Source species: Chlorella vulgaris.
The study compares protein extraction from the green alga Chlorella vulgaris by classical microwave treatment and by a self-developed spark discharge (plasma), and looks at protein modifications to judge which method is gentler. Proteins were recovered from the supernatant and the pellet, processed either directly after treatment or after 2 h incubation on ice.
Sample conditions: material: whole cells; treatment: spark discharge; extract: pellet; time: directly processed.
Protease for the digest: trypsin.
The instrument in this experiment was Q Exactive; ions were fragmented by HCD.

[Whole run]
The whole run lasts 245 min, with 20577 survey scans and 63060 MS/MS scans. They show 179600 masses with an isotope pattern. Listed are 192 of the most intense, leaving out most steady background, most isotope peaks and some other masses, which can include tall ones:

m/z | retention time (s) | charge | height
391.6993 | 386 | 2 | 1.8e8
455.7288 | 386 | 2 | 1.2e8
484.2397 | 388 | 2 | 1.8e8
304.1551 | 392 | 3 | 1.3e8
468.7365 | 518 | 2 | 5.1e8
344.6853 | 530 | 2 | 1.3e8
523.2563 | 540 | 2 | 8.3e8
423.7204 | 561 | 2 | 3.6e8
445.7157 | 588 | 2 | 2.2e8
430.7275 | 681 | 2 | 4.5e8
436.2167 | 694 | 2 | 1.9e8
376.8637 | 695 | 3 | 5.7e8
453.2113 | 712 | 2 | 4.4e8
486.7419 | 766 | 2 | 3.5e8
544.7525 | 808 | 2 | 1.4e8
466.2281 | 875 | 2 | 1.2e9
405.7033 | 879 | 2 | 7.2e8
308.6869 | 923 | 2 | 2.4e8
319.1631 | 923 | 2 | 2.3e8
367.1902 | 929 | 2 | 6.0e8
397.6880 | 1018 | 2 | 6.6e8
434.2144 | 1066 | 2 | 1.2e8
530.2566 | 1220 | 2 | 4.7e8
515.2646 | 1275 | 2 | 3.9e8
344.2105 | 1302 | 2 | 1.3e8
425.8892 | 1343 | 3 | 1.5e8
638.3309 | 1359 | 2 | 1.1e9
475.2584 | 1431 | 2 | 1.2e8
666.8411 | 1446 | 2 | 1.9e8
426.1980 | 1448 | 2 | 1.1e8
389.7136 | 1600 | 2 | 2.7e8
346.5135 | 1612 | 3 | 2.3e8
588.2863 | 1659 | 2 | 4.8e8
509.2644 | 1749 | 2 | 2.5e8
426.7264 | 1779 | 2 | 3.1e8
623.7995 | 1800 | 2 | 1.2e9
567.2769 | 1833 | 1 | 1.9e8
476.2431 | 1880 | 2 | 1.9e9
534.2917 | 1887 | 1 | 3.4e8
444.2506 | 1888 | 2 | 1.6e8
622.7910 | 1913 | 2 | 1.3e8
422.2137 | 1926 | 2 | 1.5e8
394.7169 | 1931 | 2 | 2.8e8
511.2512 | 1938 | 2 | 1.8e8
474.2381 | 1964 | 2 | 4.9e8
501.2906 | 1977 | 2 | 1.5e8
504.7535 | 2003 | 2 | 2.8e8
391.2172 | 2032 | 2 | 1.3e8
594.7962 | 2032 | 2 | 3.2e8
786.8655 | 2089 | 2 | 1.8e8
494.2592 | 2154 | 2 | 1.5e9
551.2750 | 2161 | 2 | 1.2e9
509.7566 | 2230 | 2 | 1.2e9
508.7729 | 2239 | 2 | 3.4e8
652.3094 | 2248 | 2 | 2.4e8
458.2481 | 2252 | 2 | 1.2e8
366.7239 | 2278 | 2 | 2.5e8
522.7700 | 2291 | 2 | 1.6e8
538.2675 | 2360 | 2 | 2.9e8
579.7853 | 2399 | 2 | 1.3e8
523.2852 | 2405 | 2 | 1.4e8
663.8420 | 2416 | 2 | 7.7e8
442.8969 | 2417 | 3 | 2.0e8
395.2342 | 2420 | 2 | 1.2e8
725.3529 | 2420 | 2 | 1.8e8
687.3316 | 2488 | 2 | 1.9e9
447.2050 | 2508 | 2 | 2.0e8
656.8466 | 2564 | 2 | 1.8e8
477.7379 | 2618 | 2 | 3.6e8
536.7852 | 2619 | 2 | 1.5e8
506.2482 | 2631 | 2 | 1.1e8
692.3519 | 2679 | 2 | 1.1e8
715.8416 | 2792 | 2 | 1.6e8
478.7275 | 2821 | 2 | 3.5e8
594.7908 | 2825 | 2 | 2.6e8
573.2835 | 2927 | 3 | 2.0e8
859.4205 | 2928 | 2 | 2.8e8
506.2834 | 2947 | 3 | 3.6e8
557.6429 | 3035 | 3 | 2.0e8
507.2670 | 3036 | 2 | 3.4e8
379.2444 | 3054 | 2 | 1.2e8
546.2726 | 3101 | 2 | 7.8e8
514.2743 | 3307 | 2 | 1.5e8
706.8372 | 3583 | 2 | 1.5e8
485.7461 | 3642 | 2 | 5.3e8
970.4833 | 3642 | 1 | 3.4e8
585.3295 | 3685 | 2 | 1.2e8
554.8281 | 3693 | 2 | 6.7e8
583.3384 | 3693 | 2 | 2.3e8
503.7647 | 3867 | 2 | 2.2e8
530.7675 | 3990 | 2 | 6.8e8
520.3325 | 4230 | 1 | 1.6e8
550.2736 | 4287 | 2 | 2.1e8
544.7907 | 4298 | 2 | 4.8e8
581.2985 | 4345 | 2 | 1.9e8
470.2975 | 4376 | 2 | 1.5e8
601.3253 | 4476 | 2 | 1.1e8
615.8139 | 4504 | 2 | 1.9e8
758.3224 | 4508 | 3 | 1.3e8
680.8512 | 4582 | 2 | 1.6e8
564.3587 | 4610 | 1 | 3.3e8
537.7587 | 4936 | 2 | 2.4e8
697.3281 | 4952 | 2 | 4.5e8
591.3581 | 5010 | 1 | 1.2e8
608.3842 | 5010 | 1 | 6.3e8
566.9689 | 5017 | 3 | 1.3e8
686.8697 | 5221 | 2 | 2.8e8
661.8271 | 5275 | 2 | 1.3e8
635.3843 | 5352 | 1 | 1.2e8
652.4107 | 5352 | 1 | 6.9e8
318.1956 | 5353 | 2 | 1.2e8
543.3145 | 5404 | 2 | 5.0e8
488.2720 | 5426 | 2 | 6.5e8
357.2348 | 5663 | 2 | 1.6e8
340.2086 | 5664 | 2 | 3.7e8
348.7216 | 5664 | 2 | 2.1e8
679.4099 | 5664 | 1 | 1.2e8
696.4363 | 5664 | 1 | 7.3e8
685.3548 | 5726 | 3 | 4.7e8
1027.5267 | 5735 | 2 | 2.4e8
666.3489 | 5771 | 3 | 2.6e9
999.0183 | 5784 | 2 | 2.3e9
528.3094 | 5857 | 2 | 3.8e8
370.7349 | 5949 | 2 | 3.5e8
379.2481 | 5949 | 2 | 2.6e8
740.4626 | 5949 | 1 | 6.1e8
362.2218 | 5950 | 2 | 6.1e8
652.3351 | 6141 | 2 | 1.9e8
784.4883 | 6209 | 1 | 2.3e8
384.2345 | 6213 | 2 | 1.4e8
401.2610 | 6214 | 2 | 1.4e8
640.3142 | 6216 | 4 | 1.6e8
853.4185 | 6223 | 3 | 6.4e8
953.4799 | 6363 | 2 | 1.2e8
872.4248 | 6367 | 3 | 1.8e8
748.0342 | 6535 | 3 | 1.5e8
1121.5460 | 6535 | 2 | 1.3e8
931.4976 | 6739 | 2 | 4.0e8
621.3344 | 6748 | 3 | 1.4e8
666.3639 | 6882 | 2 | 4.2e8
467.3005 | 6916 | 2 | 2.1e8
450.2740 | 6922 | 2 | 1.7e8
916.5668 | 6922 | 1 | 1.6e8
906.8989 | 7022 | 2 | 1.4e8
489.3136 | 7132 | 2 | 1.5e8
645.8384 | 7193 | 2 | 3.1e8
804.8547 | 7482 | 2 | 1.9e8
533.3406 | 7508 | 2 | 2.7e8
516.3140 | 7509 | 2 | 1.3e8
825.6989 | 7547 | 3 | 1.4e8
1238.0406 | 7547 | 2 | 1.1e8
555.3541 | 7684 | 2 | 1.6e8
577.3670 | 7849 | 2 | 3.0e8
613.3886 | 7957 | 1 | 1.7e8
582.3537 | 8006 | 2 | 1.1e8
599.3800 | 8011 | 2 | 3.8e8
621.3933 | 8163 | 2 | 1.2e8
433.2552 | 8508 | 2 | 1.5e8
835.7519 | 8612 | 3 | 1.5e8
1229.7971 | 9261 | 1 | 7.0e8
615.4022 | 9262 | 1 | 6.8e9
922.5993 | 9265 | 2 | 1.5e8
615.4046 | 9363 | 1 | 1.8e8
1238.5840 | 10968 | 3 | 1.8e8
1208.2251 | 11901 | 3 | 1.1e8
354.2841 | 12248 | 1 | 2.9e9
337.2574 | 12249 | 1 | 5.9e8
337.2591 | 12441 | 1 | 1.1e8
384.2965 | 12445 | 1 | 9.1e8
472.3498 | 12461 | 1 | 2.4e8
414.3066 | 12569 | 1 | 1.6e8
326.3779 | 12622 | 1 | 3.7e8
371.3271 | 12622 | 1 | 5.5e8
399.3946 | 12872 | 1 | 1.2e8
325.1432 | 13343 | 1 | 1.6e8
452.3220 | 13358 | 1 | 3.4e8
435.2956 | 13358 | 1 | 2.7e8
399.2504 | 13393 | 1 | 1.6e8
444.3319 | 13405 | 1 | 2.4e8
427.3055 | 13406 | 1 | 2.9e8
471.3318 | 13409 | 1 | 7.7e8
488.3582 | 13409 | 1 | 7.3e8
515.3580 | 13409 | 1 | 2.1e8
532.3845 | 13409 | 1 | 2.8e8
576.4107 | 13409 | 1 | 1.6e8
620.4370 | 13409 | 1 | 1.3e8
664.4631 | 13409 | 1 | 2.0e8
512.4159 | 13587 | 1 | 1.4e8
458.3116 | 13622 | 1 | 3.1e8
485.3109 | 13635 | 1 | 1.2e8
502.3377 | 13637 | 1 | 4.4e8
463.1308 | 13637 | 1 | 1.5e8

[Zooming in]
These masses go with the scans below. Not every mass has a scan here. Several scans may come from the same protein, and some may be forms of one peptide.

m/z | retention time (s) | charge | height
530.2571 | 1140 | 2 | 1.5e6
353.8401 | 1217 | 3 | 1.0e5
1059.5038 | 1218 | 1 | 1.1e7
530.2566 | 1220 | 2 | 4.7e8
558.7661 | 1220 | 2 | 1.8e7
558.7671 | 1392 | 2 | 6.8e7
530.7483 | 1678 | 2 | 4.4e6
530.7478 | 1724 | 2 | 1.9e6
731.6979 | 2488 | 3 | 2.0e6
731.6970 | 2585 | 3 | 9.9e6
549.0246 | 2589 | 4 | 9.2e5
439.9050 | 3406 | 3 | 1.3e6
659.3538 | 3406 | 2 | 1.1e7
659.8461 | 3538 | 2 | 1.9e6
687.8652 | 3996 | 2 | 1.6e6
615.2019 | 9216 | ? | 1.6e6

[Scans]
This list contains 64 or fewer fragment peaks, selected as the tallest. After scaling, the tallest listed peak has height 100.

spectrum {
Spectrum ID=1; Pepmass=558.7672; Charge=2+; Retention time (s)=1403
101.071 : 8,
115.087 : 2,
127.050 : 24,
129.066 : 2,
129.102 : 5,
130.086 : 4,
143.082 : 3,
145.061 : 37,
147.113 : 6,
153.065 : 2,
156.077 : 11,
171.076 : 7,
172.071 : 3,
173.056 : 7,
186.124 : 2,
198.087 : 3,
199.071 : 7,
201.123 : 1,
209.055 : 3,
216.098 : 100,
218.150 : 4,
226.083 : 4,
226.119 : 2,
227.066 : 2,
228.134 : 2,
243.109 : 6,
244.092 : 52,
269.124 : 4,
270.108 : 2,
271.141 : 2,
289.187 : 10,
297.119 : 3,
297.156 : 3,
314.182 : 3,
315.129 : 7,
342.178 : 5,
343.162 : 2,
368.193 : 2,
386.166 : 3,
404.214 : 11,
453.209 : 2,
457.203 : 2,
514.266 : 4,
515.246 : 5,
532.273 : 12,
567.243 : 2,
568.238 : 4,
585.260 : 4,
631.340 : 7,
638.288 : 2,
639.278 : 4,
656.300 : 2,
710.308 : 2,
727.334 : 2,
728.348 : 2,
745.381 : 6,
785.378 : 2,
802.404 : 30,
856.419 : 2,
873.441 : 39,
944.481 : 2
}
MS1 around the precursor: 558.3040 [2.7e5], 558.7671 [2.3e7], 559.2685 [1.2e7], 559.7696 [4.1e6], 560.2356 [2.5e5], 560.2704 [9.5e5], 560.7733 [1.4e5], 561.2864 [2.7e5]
Peak labels: y1 = 147.113; y2 = 218.150; y3 = 289.187; y4 = 404.214; y5 = 532.273; y6 = 631.340; y7 = 745.381; y8 = 802.404; y9 = 873.441; y10 = 944.481; b1 = 173.056; b2 = 244.092; b3 = 315.129; b6 = 585.260; y1-H2O = 129.102; y1-NH3 = 130.086; y2-NH3 = 201.123; y5-H2O = 514.266; y5-NH3 = 515.246; y8-NH3 = 785.378; y9-NH3 = 856.419; b2-H2O = 226.083; b3-H2O = 297.119; b6-NH3 = 568.238; a1 = 145.061; a2 = 216.098; internal AA-CO = 115.087; internal AG = 129.066; internal AA = 143.082; internal GN = 172.071; internal VQ = 228.134; internal AGN = 243.109; internal GNV = 271.141; internal NVQ = 342.178; internal VQD = 343.162; internal QDAA = 386.166; internal NVQD = 457.203; immonium Q = 101.071
Peptide candidates:
1. (+57.02)-DAAGNVQDAAK, probability 55%
2. D(+57.02)AAGNVQDAAK, probability 35%

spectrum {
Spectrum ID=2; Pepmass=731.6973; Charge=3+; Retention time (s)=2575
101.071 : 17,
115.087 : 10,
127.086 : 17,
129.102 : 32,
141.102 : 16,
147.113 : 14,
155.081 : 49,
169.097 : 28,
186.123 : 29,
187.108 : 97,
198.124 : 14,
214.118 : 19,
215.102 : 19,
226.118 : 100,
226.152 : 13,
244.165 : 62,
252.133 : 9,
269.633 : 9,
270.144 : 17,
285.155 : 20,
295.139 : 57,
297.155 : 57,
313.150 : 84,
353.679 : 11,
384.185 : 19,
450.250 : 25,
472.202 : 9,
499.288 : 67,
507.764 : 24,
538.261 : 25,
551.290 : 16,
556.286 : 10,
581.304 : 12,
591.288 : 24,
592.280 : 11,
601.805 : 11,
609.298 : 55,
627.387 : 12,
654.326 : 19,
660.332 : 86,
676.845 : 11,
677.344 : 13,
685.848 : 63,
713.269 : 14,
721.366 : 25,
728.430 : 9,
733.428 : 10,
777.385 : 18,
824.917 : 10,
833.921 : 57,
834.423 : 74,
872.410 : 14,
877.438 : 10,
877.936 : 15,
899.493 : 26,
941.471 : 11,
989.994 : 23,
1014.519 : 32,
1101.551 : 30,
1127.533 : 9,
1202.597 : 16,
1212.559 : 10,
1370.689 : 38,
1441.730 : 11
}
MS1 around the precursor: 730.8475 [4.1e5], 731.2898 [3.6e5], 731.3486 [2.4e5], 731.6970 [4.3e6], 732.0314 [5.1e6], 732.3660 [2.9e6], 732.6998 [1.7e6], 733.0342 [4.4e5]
Peak labels: y1 = 147.113; y2 = 244.165; y5 = 499.288; y6 = 627.387; y7 = 728.430; y9 = 899.493; y9++ = 450.250; y10 = 1014.519; y10++ = 507.764; y11 = 1101.551; y12 = 1202.597; y12++ = 601.805; y14 = 1370.689; y14++ = 685.848; y15 = 1441.730; y15++ = 721.366; y17++ = 833.921; y18++ = 877.438; y20++ = 941.471; y21++ = 989.994; y21+++ = 660.332; b2 = 215.102; y1-H2O = 129.102; y14-H2O++ = 676.845; y17-H2O++ = 824.917; a2 = 187.108; internal PG-CO = 127.086; internal AP-CO = 141.102; internal PG = 155.081; internal AP = 169.097; internal PQ-CO = 198.124; internal PQ = 226.118; internal PAT-H2O = 252.133; internal PAT = 270.144; internal SPQ-H2O = 295.139; internal PQA = 297.155; internal SPQ = 313.150; internal ASPQ = 384.185; internal PATSN(+0.98) = 472.202; internal PGASPQ = 538.261; immonium Q = 101.071; y14-H2O++ 13C = 677.344; y17++ 13C = 834.423; y18++ 13C = 877.936
Peptide candidates:
1. DVPGASPQAPATSN(+0.98)GNTKPSAPK, probability 99%

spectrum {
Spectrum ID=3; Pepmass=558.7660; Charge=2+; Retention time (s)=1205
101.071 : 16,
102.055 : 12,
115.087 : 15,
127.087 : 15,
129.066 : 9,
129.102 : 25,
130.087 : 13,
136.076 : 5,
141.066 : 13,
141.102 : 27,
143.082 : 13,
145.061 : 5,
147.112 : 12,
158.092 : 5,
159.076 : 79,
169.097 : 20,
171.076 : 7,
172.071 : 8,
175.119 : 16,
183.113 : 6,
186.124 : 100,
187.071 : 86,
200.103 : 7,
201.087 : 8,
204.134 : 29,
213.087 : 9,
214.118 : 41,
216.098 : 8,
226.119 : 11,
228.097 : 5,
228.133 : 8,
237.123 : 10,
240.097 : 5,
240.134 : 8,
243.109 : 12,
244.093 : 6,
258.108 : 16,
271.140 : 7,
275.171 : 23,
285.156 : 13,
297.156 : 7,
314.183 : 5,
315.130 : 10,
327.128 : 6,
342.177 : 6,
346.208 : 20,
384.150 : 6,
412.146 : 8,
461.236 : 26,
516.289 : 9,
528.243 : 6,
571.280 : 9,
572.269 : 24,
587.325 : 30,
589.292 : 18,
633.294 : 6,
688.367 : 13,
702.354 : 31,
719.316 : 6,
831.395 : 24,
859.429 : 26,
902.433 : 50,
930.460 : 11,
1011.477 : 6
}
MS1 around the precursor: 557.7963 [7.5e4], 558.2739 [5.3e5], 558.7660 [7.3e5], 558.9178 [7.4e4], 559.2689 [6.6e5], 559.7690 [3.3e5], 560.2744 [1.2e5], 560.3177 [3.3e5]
Peak labels: nothing assigned
Peptide candidates: no confident match

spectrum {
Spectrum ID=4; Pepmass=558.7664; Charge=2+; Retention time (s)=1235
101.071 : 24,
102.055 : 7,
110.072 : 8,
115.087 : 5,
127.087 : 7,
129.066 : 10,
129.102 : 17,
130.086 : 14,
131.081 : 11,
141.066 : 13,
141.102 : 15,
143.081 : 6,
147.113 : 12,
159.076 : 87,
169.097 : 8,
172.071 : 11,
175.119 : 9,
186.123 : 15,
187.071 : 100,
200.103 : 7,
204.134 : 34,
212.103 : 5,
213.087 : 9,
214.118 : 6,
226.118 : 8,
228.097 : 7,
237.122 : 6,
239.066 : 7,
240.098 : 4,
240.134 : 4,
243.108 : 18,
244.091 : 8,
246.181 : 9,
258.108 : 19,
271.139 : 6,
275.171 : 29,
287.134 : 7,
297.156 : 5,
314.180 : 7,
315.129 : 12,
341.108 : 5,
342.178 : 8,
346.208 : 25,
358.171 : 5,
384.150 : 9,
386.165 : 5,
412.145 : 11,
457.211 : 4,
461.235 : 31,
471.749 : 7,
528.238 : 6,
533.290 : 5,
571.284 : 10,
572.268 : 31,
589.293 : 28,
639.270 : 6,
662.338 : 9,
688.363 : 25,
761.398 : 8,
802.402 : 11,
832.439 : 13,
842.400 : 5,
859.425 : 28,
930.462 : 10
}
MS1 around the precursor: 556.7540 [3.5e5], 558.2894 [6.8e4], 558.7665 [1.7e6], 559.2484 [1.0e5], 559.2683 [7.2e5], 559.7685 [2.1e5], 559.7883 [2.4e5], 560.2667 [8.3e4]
Peak labels: nothing assigned
Peptide candidates: not identified

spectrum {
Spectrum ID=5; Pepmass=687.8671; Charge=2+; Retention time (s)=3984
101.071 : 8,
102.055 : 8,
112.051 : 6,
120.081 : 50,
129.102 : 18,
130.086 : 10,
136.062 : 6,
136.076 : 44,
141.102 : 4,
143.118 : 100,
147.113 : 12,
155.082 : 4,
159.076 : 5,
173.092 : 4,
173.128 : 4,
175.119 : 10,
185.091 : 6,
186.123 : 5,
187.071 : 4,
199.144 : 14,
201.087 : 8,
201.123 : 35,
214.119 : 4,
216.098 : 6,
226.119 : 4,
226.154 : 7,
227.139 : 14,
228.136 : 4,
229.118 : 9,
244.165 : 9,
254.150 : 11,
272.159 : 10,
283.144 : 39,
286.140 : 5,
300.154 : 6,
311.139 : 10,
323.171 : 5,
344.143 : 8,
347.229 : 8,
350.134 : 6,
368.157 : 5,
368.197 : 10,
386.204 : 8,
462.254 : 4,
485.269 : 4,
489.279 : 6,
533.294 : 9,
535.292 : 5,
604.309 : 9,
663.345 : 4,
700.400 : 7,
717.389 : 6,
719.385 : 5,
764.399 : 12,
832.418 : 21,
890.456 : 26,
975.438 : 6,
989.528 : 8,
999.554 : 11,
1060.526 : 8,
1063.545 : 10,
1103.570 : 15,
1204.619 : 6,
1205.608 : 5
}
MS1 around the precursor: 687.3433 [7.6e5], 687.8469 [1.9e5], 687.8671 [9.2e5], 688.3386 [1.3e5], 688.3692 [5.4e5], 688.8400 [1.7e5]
Peak labels: y1 = 147.113; y3 = 347.229; y4 = 462.254; y5 = 533.294; y7 = 719.385; y9 = 890.456; y10 = 989.528; y11 = 1103.570; y12 = 1204.619; b2 = 272.159; b3 = 386.204; b4 = 485.269; y1-H2O = 129.102; y1-NH3 = 130.086; b2-H2O = 254.150; b3-H2O = 368.197; a1 = 143.118; a2 = 244.165; internal VAD = 286.140
Peptide candidates:
1. (+57.02)-LTNVGNSVADSIK, probability 85%

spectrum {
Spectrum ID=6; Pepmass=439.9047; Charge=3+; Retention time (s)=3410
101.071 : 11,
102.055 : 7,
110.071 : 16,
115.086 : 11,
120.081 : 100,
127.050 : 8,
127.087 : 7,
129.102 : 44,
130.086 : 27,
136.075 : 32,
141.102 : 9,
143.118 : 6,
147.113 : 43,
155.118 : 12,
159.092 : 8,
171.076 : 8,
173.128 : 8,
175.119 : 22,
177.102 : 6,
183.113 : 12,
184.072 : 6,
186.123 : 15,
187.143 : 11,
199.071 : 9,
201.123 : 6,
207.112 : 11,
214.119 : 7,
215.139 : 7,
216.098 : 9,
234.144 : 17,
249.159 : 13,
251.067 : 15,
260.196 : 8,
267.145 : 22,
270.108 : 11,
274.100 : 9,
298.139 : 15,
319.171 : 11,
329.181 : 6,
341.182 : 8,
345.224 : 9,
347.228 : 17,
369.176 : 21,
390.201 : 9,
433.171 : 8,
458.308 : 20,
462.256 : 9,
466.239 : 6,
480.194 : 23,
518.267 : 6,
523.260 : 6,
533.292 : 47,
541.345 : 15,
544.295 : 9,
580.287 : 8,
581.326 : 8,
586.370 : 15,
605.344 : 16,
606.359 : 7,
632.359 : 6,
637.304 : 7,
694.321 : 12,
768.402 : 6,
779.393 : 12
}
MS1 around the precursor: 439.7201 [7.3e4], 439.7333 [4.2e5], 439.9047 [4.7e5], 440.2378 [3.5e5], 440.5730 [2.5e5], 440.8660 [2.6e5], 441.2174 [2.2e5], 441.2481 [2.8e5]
Relative to scan 5, this peptide measures about 57.03 Da lighter. Recurring here: that scan's y1, y3, y4 and y5. Shifted by that mass: scan 5's b2 to 215.139, b3 to 329.181.
Peak labels: y1 = 147.113; y2 = 260.196; y3 = 347.228; y4 = 462.256; y5 = 533.292; y5++ = 267.145; y6 = 632.359; b2 = 215.139; b3 = 329.181; y1-H2O = 129.102; y1-NH3 = 130.086; a2 = 187.143; internal ADS = 274.100
Peptide candidates:
1. LTNVGNSVADSIK, probability 99%

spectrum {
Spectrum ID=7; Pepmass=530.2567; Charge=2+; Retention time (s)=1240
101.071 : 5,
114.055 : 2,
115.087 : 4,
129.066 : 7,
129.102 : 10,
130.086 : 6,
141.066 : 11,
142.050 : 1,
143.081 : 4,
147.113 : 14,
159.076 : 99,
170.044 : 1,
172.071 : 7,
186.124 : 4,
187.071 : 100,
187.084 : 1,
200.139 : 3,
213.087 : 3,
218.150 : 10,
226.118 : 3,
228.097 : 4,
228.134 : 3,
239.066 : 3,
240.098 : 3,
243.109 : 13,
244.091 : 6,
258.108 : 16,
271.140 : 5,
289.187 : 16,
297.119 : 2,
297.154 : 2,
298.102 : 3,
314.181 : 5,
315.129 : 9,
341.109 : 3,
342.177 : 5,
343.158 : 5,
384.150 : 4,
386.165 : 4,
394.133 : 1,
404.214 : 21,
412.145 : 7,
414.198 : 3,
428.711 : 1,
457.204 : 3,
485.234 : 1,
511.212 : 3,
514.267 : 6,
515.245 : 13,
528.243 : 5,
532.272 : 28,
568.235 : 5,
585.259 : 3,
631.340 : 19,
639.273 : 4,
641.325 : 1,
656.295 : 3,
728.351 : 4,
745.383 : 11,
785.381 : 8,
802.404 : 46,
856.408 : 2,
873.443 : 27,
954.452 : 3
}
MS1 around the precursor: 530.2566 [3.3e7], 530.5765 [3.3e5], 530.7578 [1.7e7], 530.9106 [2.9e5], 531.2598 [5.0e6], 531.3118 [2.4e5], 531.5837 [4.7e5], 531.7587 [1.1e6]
Peak labels: y1 = 147.113; y2 = 218.150; y3 = 289.187; y4 = 404.214; y5 = 532.272; y6 = 631.340; y7 = 745.383; y8 = 802.404; y9 = 873.443; b2 = 187.071; b3 = 258.108; b4 = 315.129; b6 = 528.243; b7 = 656.295; y1-H2O = 129.102; y1-NH3 = 130.086; y2-H2O = 200.139; y5-H2O = 514.267; y5-NH3 = 515.245; y7-NH3 = 728.351; y8-NH3 = 785.381; y9-NH3 = 856.408; y9-NH3++ = 428.711; b3-H2O = 240.098; b4-H2O = 297.119; b5-NH3 = 412.145; b6-NH3 = 511.212; b7-NH3 = 639.273; a2 = 159.076; internal AA-CO = 115.087; internal AG = 129.066; internal AA = 143.081; internal GN = 172.071; internal VQ = 228.134; internal AGN = 243.109; internal QD = 244.091; internal GNV = 271.140; internal NVQ = 342.177; internal VQD = 343.158; internal QDAA = 386.165; internal VQDA = 414.198; internal NVQD = 457.204; immonium Q = 101.071
Peptide candidates:
1. DAAGNVQDAAK, probability 99%

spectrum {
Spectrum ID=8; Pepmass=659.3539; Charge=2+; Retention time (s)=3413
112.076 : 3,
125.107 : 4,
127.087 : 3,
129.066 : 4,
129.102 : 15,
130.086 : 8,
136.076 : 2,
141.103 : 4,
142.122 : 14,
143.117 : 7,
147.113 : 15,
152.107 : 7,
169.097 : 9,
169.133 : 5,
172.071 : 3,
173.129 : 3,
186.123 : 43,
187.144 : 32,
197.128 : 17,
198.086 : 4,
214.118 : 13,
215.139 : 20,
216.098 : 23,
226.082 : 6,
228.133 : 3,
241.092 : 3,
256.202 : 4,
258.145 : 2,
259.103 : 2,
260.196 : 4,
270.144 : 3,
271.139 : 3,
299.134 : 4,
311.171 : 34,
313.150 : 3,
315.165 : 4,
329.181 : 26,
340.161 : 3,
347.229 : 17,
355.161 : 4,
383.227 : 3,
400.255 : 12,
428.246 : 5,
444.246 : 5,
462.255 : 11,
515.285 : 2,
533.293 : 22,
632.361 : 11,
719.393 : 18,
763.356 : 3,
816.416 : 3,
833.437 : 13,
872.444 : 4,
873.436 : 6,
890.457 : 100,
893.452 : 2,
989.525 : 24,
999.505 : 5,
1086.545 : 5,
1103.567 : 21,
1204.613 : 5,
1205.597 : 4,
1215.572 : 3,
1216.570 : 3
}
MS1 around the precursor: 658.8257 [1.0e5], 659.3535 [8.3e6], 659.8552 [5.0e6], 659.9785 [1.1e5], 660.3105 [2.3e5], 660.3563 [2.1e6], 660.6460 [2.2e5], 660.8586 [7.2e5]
The same neutral mass as scan 6, at another charge and at about the same time. Recurring here: scan 6's b2, b3, y1, y2, y3, y4, y5 and y6.
Peak labels: y1 = 147.113; y2 = 260.196; y3 = 347.229; y4 = 462.255; y5 = 533.293; y6 = 632.361; y7 = 719.393; y8 = 833.437; y9 = 890.457; y10 = 989.525; y11 = 1103.567; y12 = 1204.613; b2 = 215.139; b3 = 329.181; b4 = 428.246; y1-H2O = 129.102; y1-NH3 = 130.086; y4-H2O = 444.246; y5-H2O = 515.285; y8-NH3 = 816.416; y9-H2O = 872.444; y9-NH3 = 873.436; y11-NH3 = 1086.545; b2-H2O = 197.128; b3-H2O = 311.171; a2 = 187.144; a4 = 400.255; internal GN = 172.071; internal NV-CO = 186.123; internal TN-H2O = 198.086; internal NV = 214.118; internal TN = 216.098; internal GNS-H2O = 241.092; internal SVA = 258.145; internal GNS = 259.103; internal NVG = 271.139; internal TNV = 315.165
Peptide candidates:
1. LTNVGNSVADSIK, probability 99%

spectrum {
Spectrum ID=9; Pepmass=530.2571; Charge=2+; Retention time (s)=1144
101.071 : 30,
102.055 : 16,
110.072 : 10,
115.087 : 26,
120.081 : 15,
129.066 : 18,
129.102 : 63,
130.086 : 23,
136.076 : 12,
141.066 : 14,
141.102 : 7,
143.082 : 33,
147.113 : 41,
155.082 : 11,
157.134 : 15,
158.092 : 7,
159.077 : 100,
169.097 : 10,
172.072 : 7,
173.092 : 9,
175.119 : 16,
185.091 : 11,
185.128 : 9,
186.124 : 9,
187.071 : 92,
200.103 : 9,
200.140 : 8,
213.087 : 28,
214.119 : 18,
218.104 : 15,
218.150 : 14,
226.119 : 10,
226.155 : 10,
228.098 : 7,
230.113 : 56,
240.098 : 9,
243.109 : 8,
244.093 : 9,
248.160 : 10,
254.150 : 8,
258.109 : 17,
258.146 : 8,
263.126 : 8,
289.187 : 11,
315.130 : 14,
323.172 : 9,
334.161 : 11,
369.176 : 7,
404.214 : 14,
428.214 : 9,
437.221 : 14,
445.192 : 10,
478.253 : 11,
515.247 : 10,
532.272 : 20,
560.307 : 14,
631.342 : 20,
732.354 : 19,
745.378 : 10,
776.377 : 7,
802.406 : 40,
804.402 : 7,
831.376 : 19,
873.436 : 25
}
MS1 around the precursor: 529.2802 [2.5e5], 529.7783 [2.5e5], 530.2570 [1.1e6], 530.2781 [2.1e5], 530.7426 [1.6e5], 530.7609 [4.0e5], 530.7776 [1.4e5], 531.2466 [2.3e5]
The same precursor as scan 7, but 2 min earlier. Shared peaks include that scan's y2, y3, y4, y5, y6, y7, y8 and y9.
Peak labels: y1 = 147.113; y2 = 218.150; y3 = 289.187; y4 = 404.214; y5 = 532.272; y6 = 631.342; y7 = 745.378; y8 = 802.406; y9 = 873.436; y9++ = 437.221; b2 = 187.071; b3 = 258.109; b4 = 315.130; y1-H2O = 129.102; y1-NH3 = 130.086; y2-H2O = 200.140; y5-NH3 = 515.247; b3-H2O = 240.098; a2 = 159.077; a3 = 230.113; internal AA-CO = 115.087; internal AG = 129.066; internal AA = 143.082; internal GN = 172.072; internal NV-CO = 186.124; internal AAG = 200.103; internal NV = 214.119; internal AGN = 243.109; internal QD = 244.093; immonium Q = 101.071
Peptide candidates:
1. DAAGNVQDAAK, probability 99%

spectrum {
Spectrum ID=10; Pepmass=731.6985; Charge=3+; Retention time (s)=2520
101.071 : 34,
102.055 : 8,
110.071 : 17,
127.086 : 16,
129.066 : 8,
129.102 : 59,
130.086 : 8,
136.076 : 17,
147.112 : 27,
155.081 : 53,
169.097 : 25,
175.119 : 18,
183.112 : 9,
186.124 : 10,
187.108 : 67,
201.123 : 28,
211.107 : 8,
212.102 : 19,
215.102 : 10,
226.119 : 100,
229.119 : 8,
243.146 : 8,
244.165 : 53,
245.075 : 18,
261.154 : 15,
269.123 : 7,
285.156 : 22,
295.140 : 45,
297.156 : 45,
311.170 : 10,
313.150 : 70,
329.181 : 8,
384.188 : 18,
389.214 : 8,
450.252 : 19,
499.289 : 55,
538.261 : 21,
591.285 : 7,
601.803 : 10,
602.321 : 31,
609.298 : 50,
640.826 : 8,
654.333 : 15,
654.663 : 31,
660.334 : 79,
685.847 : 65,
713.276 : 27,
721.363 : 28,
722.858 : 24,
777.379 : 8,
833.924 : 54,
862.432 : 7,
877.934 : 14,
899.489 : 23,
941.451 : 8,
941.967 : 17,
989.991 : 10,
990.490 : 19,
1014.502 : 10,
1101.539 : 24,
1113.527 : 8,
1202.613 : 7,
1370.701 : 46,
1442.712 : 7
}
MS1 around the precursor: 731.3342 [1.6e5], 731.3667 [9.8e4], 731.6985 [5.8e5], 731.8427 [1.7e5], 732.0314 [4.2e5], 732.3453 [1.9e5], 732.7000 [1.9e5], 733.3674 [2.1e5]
The same precursor as scan 2. Recurring here: scan 2's y12++, y14, y14++, y15++, y17++, y20++, y21++ and y21+++.
Peak labels: y1 = 147.112; y2 = 244.165; y5 = 499.289; y9 = 899.489; y9++ = 450.252; y10 = 1014.502; y11 = 1101.539; y12 = 1202.613; y12++ = 601.803; y14 = 1370.701; y14++ = 685.847; y15++ = 721.363; y17++ = 833.924; y20++ = 941.451; y21++ = 989.991; y21+++ = 660.334; b2 = 215.102; y1-H2O = 129.102; y1-NH3 = 130.086; a2 = 187.108; internal PGA = 226.119; internal SPQ-H2O = 295.140; internal PQA = 297.156; internal SPQ = 313.150; internal ASPQ = 384.188; internal PGASPQ = 538.261; immonium Q = 101.071; y21++ 13C = 990.490
Peptide candidates:
1. DVPGASPQAPATSN(+0.98)GNTKPSAPK, probability 98%

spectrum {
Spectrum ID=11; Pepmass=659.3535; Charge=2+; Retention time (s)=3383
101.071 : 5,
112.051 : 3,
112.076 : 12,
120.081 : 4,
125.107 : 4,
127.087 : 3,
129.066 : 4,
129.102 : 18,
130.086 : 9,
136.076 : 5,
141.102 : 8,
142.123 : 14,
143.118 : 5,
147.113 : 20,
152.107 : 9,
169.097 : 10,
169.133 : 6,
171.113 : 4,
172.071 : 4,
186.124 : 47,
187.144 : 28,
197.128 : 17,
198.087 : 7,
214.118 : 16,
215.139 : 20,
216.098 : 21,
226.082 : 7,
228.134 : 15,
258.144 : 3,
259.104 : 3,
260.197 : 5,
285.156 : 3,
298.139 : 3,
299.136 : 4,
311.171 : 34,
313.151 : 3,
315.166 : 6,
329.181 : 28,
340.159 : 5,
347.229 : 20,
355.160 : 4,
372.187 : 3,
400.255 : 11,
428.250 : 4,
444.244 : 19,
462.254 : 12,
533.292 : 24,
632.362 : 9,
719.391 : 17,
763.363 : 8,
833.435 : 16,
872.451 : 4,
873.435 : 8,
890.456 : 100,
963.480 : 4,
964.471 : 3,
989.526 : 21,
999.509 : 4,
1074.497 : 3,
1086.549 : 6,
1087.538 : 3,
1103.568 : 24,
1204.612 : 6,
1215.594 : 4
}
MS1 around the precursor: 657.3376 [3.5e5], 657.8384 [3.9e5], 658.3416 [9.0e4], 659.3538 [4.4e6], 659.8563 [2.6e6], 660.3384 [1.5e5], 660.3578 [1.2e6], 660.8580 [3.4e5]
Same neutral mass as scan 6, at another charge and at about the same time. The peaks in common include that scan's b2, b3, y1, y2, y3, y4, y5 and y6.
Peak labels: y1 = 147.113; y2 = 260.197; y3 = 347.229; y4 = 462.254; y5 = 533.292; y6 = 632.362; y7 = 719.391; y8 = 833.435; y9 = 890.456; y10 = 989.526; y11 = 1103.568; y12 = 1204.612; b2 = 215.139; b3 = 329.181; b4 = 428.250; y1-H2O = 129.102; y1-NH3 = 130.086; y4-H2O = 444.244; y9-H2O = 872.451; y9-NH3 = 873.435; y11-NH3 = 1086.549; b2-H2O = 197.128; b3-H2O = 311.171; a2 = 187.144; a4 = 400.255; internal VA-CO = 143.118; internal VA = 171.113; internal GN = 172.071; internal NV-CO = 186.124; internal TN-H2O = 198.087; internal NV = 214.118; internal TN = 216.098; internal SVA = 258.144; internal GNS = 259.104; internal TNV = 315.166; internal TNVG = 372.187
Peptide candidates:
1. LTNVGNSVADSIK, probability 99%

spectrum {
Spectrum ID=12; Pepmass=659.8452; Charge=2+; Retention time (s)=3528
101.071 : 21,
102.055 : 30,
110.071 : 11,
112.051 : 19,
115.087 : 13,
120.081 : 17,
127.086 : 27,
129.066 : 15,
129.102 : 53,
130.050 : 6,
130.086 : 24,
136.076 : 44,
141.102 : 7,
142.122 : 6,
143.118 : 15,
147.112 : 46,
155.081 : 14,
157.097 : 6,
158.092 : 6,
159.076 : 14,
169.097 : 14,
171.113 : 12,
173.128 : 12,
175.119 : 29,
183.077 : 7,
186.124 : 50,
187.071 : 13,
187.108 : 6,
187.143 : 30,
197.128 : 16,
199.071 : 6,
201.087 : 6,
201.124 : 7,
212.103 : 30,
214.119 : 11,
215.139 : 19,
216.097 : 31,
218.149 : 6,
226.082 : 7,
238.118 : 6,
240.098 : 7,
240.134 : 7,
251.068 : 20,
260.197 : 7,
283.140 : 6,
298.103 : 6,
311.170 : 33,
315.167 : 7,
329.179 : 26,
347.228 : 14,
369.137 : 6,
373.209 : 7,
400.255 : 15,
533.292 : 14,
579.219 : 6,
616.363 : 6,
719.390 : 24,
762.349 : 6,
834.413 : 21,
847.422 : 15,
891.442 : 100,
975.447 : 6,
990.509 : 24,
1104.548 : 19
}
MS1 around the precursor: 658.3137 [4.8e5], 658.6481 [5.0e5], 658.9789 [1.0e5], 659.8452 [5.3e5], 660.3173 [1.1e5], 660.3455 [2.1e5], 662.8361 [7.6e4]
Compared with scan 8, the neutral mass is about 0.98 Da heavier. Recurring here: scan 8's b2, b3, y1, y2, y3, y5 and y7. Shifted by that mass: scan 8's y8 to 834.413, y9 to 891.442, y10 to 990.509, y11 to 1104.548.
Peak labels: y1 = 147.112; y2 = 260.197; y3 = 347.228; y5 = 533.292; y7 = 719.390; y8 = 834.413; y9 = 891.442; y10 = 990.509; y11 = 1104.548; b2 = 215.139; b3 = 329.179; y1-H2O = 129.102; y1-NH3 = 130.086; b2-H2O = 197.128; b3-H2O = 311.170; a2 = 187.143; internal TNV = 315.167
Peptide candidates:
1. LTNVGN(+0.98)SVADSIK, probability 99%

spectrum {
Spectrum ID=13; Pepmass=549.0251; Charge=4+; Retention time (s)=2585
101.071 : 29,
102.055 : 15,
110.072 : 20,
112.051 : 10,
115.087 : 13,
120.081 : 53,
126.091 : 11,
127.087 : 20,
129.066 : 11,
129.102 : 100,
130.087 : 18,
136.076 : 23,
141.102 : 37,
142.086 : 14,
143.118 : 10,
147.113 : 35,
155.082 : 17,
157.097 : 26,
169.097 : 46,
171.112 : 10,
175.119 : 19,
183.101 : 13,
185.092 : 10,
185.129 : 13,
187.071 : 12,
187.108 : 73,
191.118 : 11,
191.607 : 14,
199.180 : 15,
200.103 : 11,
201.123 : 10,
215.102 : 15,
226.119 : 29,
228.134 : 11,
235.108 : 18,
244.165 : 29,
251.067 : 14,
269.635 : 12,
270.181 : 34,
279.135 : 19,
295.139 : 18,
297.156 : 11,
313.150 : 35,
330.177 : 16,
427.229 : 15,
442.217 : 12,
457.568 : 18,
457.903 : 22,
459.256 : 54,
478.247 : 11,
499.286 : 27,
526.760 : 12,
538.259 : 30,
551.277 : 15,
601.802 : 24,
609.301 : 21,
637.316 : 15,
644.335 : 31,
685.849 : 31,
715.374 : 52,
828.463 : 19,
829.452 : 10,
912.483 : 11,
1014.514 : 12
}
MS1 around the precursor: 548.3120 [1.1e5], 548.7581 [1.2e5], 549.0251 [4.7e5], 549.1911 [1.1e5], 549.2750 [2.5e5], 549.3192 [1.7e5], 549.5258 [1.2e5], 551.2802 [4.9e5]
The same neutral mass as scan 2, at another charge and at about the same time. Recurring here: scan 2's b2, y1, y2, y5, y10, y12++ and y14++.
Peak labels: y1 = 147.113; y2 = 244.165; y5 = 499.286; y10 = 1014.514; y11++ = 551.277; y12++ = 601.802; y13++ = 637.316; y14++ = 685.849; y14+++ = 457.568; b2 = 215.102; y1-H2O = 129.102; y1-NH3 = 130.087; a2 = 187.108; internal PGA = 226.119; internal SPQ-H2O = 295.139; internal PQA = 297.156; internal SPQ = 313.150; internal PGASPQ = 538.259; immonium Q = 101.071; y14+++ 13C = 457.903
Peptide candidates:
1. DVPGASPQAPATSN(+0.98)GNTKPSAPK, probability 75%
2. DVPGASPQAPATSNGN(+0.98)TKPSAPK, probability 10%

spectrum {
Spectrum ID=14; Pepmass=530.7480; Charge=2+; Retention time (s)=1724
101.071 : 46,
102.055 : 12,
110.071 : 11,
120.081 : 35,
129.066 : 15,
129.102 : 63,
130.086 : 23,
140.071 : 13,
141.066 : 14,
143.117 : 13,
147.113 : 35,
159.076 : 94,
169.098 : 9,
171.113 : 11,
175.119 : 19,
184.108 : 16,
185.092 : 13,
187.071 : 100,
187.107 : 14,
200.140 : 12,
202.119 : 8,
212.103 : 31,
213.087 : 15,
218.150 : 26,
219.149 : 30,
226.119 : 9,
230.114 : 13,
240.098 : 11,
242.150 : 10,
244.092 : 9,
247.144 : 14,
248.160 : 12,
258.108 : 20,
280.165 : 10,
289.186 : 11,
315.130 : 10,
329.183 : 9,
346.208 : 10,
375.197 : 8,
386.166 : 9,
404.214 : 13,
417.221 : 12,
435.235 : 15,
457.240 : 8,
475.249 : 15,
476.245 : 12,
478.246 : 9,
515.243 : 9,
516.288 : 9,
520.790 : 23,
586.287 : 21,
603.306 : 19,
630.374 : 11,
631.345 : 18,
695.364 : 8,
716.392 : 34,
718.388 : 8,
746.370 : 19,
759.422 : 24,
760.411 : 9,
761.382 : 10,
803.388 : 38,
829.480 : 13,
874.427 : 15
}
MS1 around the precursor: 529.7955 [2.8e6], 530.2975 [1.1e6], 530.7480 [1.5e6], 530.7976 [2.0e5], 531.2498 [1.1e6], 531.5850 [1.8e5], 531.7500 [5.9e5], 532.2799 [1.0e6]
Relative to scan 9, this peptide measures about 0.98 Da heavier. Shared peaks include scan 9's b2, b3, b4, y1, y2, y3, y4 and y6. Shifted by that mass: scan 9's y7 to 746.370, y8 to 803.388, y9 to 874.427.
Peak labels: y1 = 147.113; y2 = 218.150; y3 = 289.186; y4 = 404.214; y6 = 631.345; y7 = 746.370; y8 = 803.388; y9 = 874.427; b2 = 187.071; b3 = 258.108; b4 = 315.130; y1-H2O = 129.102; y1-NH3 = 130.086; y2-H2O = 200.140; y5-NH3 = 515.243; b3-H2O = 240.098; a2 = 159.076; a3 = 230.114; internal AGN(+0.98) = 244.092; internal QDAA = 386.166; immonium Q = 101.071
Peptide candidates:
1. DAAGN(+0.98)VQDAAK, probability 95%

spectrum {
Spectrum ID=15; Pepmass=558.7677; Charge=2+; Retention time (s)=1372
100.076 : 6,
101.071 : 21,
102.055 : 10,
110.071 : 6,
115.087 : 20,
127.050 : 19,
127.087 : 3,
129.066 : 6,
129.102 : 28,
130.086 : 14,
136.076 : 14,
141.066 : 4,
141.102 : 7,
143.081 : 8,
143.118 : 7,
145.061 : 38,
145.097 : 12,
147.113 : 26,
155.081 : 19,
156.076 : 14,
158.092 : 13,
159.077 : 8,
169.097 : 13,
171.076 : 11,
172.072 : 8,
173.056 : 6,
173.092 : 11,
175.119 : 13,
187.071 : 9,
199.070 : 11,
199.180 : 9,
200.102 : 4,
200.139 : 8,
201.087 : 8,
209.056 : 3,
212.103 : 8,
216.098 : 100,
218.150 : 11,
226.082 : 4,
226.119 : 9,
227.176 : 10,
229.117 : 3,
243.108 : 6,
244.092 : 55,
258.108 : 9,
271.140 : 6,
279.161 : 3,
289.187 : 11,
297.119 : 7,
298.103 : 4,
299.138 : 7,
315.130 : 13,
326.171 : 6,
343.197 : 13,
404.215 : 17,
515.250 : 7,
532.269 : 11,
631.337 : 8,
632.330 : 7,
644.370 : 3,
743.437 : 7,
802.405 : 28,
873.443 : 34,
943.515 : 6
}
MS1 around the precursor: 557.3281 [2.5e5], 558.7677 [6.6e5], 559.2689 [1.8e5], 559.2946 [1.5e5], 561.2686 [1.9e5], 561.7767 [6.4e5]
Relative to scan 9, the neutral mass is about 57.02 Da heavier. Recurring here: that scan's y1, y2, y3, y4, y5, y6, y8 and y9. Shifted by that mass: scan 9's b2 to 244.092, b3 to 315.130.
Peak labels: y1 = 147.113; y2 = 218.150; y3 = 289.187; y4 = 404.215; y5 = 532.269; y6 = 631.337; y8 = 802.405; y9 = 873.443; b1 = 173.056; b2 = 244.092; b3 = 315.130; y1-H2O = 129.102; y1-NH3 = 130.086; y2-H2O = 200.139; y5-NH3 = 515.250; b2-H2O = 226.082; b3-H2O = 297.119; a1 = 145.061; a2 = 216.098; internal AA-CO = 115.087; internal AG = 129.066; internal AA = 143.081; internal DA-CO = 159.077; internal GN = 172.072; internal DA = 187.071; internal AAG = 200.102; internal AGN = 243.108; internal DAA = 258.108; internal GNV = 271.140; immonium Q = 101.071
Peptide candidates:
1. (+57.02)-DAAGNVQDAAK, probability 75%
2. D(+57.02)AAGNVQDAAK, probability 10%

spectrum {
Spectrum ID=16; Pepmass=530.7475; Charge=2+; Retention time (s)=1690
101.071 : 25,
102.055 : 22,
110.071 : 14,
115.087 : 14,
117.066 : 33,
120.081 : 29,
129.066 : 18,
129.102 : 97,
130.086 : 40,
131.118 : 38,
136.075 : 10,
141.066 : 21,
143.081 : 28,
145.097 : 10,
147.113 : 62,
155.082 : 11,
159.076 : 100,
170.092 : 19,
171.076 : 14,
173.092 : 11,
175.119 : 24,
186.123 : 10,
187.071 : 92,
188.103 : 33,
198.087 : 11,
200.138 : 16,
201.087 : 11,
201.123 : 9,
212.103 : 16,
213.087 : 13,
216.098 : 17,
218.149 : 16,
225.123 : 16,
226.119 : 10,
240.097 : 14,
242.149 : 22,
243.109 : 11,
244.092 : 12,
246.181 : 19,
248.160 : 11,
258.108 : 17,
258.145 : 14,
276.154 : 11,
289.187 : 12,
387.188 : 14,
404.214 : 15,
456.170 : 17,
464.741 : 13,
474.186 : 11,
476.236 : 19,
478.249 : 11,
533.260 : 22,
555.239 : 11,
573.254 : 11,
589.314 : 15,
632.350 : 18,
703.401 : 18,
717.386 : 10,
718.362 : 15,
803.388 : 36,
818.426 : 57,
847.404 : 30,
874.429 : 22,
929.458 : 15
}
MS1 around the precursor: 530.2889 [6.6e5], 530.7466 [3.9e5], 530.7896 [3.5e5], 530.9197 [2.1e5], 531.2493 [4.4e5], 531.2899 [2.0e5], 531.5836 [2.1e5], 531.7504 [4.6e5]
Same precursor as scan 14. A modification may sit on another residue here, which would move the fragments between the two sites. Shared peaks include that scan's b2, b3, y1, y2, y3, y4, y8 and y9.
Peak labels: y1 = 147.113; y2 = 218.149; y3 = 289.187; y4 = 404.214; y5 = 533.260; y8 = 803.388; y9 = 874.429; b2 = 187.071; b3 = 258.108; y1-H2O = 129.102; y1-NH3 = 130.086; y2-H2O = 200.138; y2-NH3 = 201.123; y4-NH3 = 387.188; b3-H2O = 240.097; a2 = 159.076; internal AGN = 243.109
Peptide candidates:
1. DAAGNVQ(+0.98)DAAK, probability 85%
2. DAAGN(+0.98)VQDAAK, probability 15%

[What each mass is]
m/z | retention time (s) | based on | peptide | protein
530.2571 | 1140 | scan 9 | DAAGNVQDAAK | Antifreeze protein (A0A9D4THP8)
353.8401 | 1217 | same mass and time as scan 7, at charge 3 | DAAGNVQDAAK | Antifreeze protein (A0A9D4THP8)
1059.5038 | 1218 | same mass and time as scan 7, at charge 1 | DAAGNVQDAAK | Antifreeze protein (A0A9D4THP8)
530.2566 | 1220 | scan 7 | DAAGNVQDAAK | Antifreeze protein (A0A9D4THP8)
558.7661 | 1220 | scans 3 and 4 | no label | -
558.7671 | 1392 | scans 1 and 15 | (+57.02)-DAAGNVQDAAK (site uncertain) | Antifreeze protein (A0A9D4THP8)
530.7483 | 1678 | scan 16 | DAAGNVQ(+0.98)DAAK (site uncertain) | Antifreeze protein (A0A9D4THP8)
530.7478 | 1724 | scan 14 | DAAGN(+0.98)VQDAAK | Antifreeze protein (A0A9D4THP8)
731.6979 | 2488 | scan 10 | DVPGASPQAPATSN(+0.98)GNTKPSAPK | Antifreeze protein (A0A9D4THP8)
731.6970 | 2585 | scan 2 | DVPGASPQAPATSN(+0.98)GNTKPSAPK | Antifreeze protein (A0A9D4THP8)
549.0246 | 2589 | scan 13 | DVPGASPQAPATSN(+0.98)GNTKPSAPK (site uncertain) | Antifreeze protein (A0A9D4THP8)
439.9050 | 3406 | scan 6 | LTNVGNSVADSIK | Antifreeze protein (A0A9D4THP8)
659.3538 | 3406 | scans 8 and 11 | LTNVGNSVADSIK | Antifreeze protein (A0A9D4THP8)
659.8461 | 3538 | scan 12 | LTNVGN(+0.98)SVADSIK | Antifreeze protein (A0A9D4THP8)
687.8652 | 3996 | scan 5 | (+57.02)-LTNVGNSVADSIK | Antifreeze protein (A0A9D4THP8)
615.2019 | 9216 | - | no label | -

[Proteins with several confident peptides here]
- Scans 1, 2, 5, 6, 7, 8, 9, 10, 11, 12, 13, 14, 15 and 16: 3 peptides of Antifreeze protein (D9Q98_007843, A0A9D4THP8). These scans cover residues 89-111 and 133-156 of its 597 residues.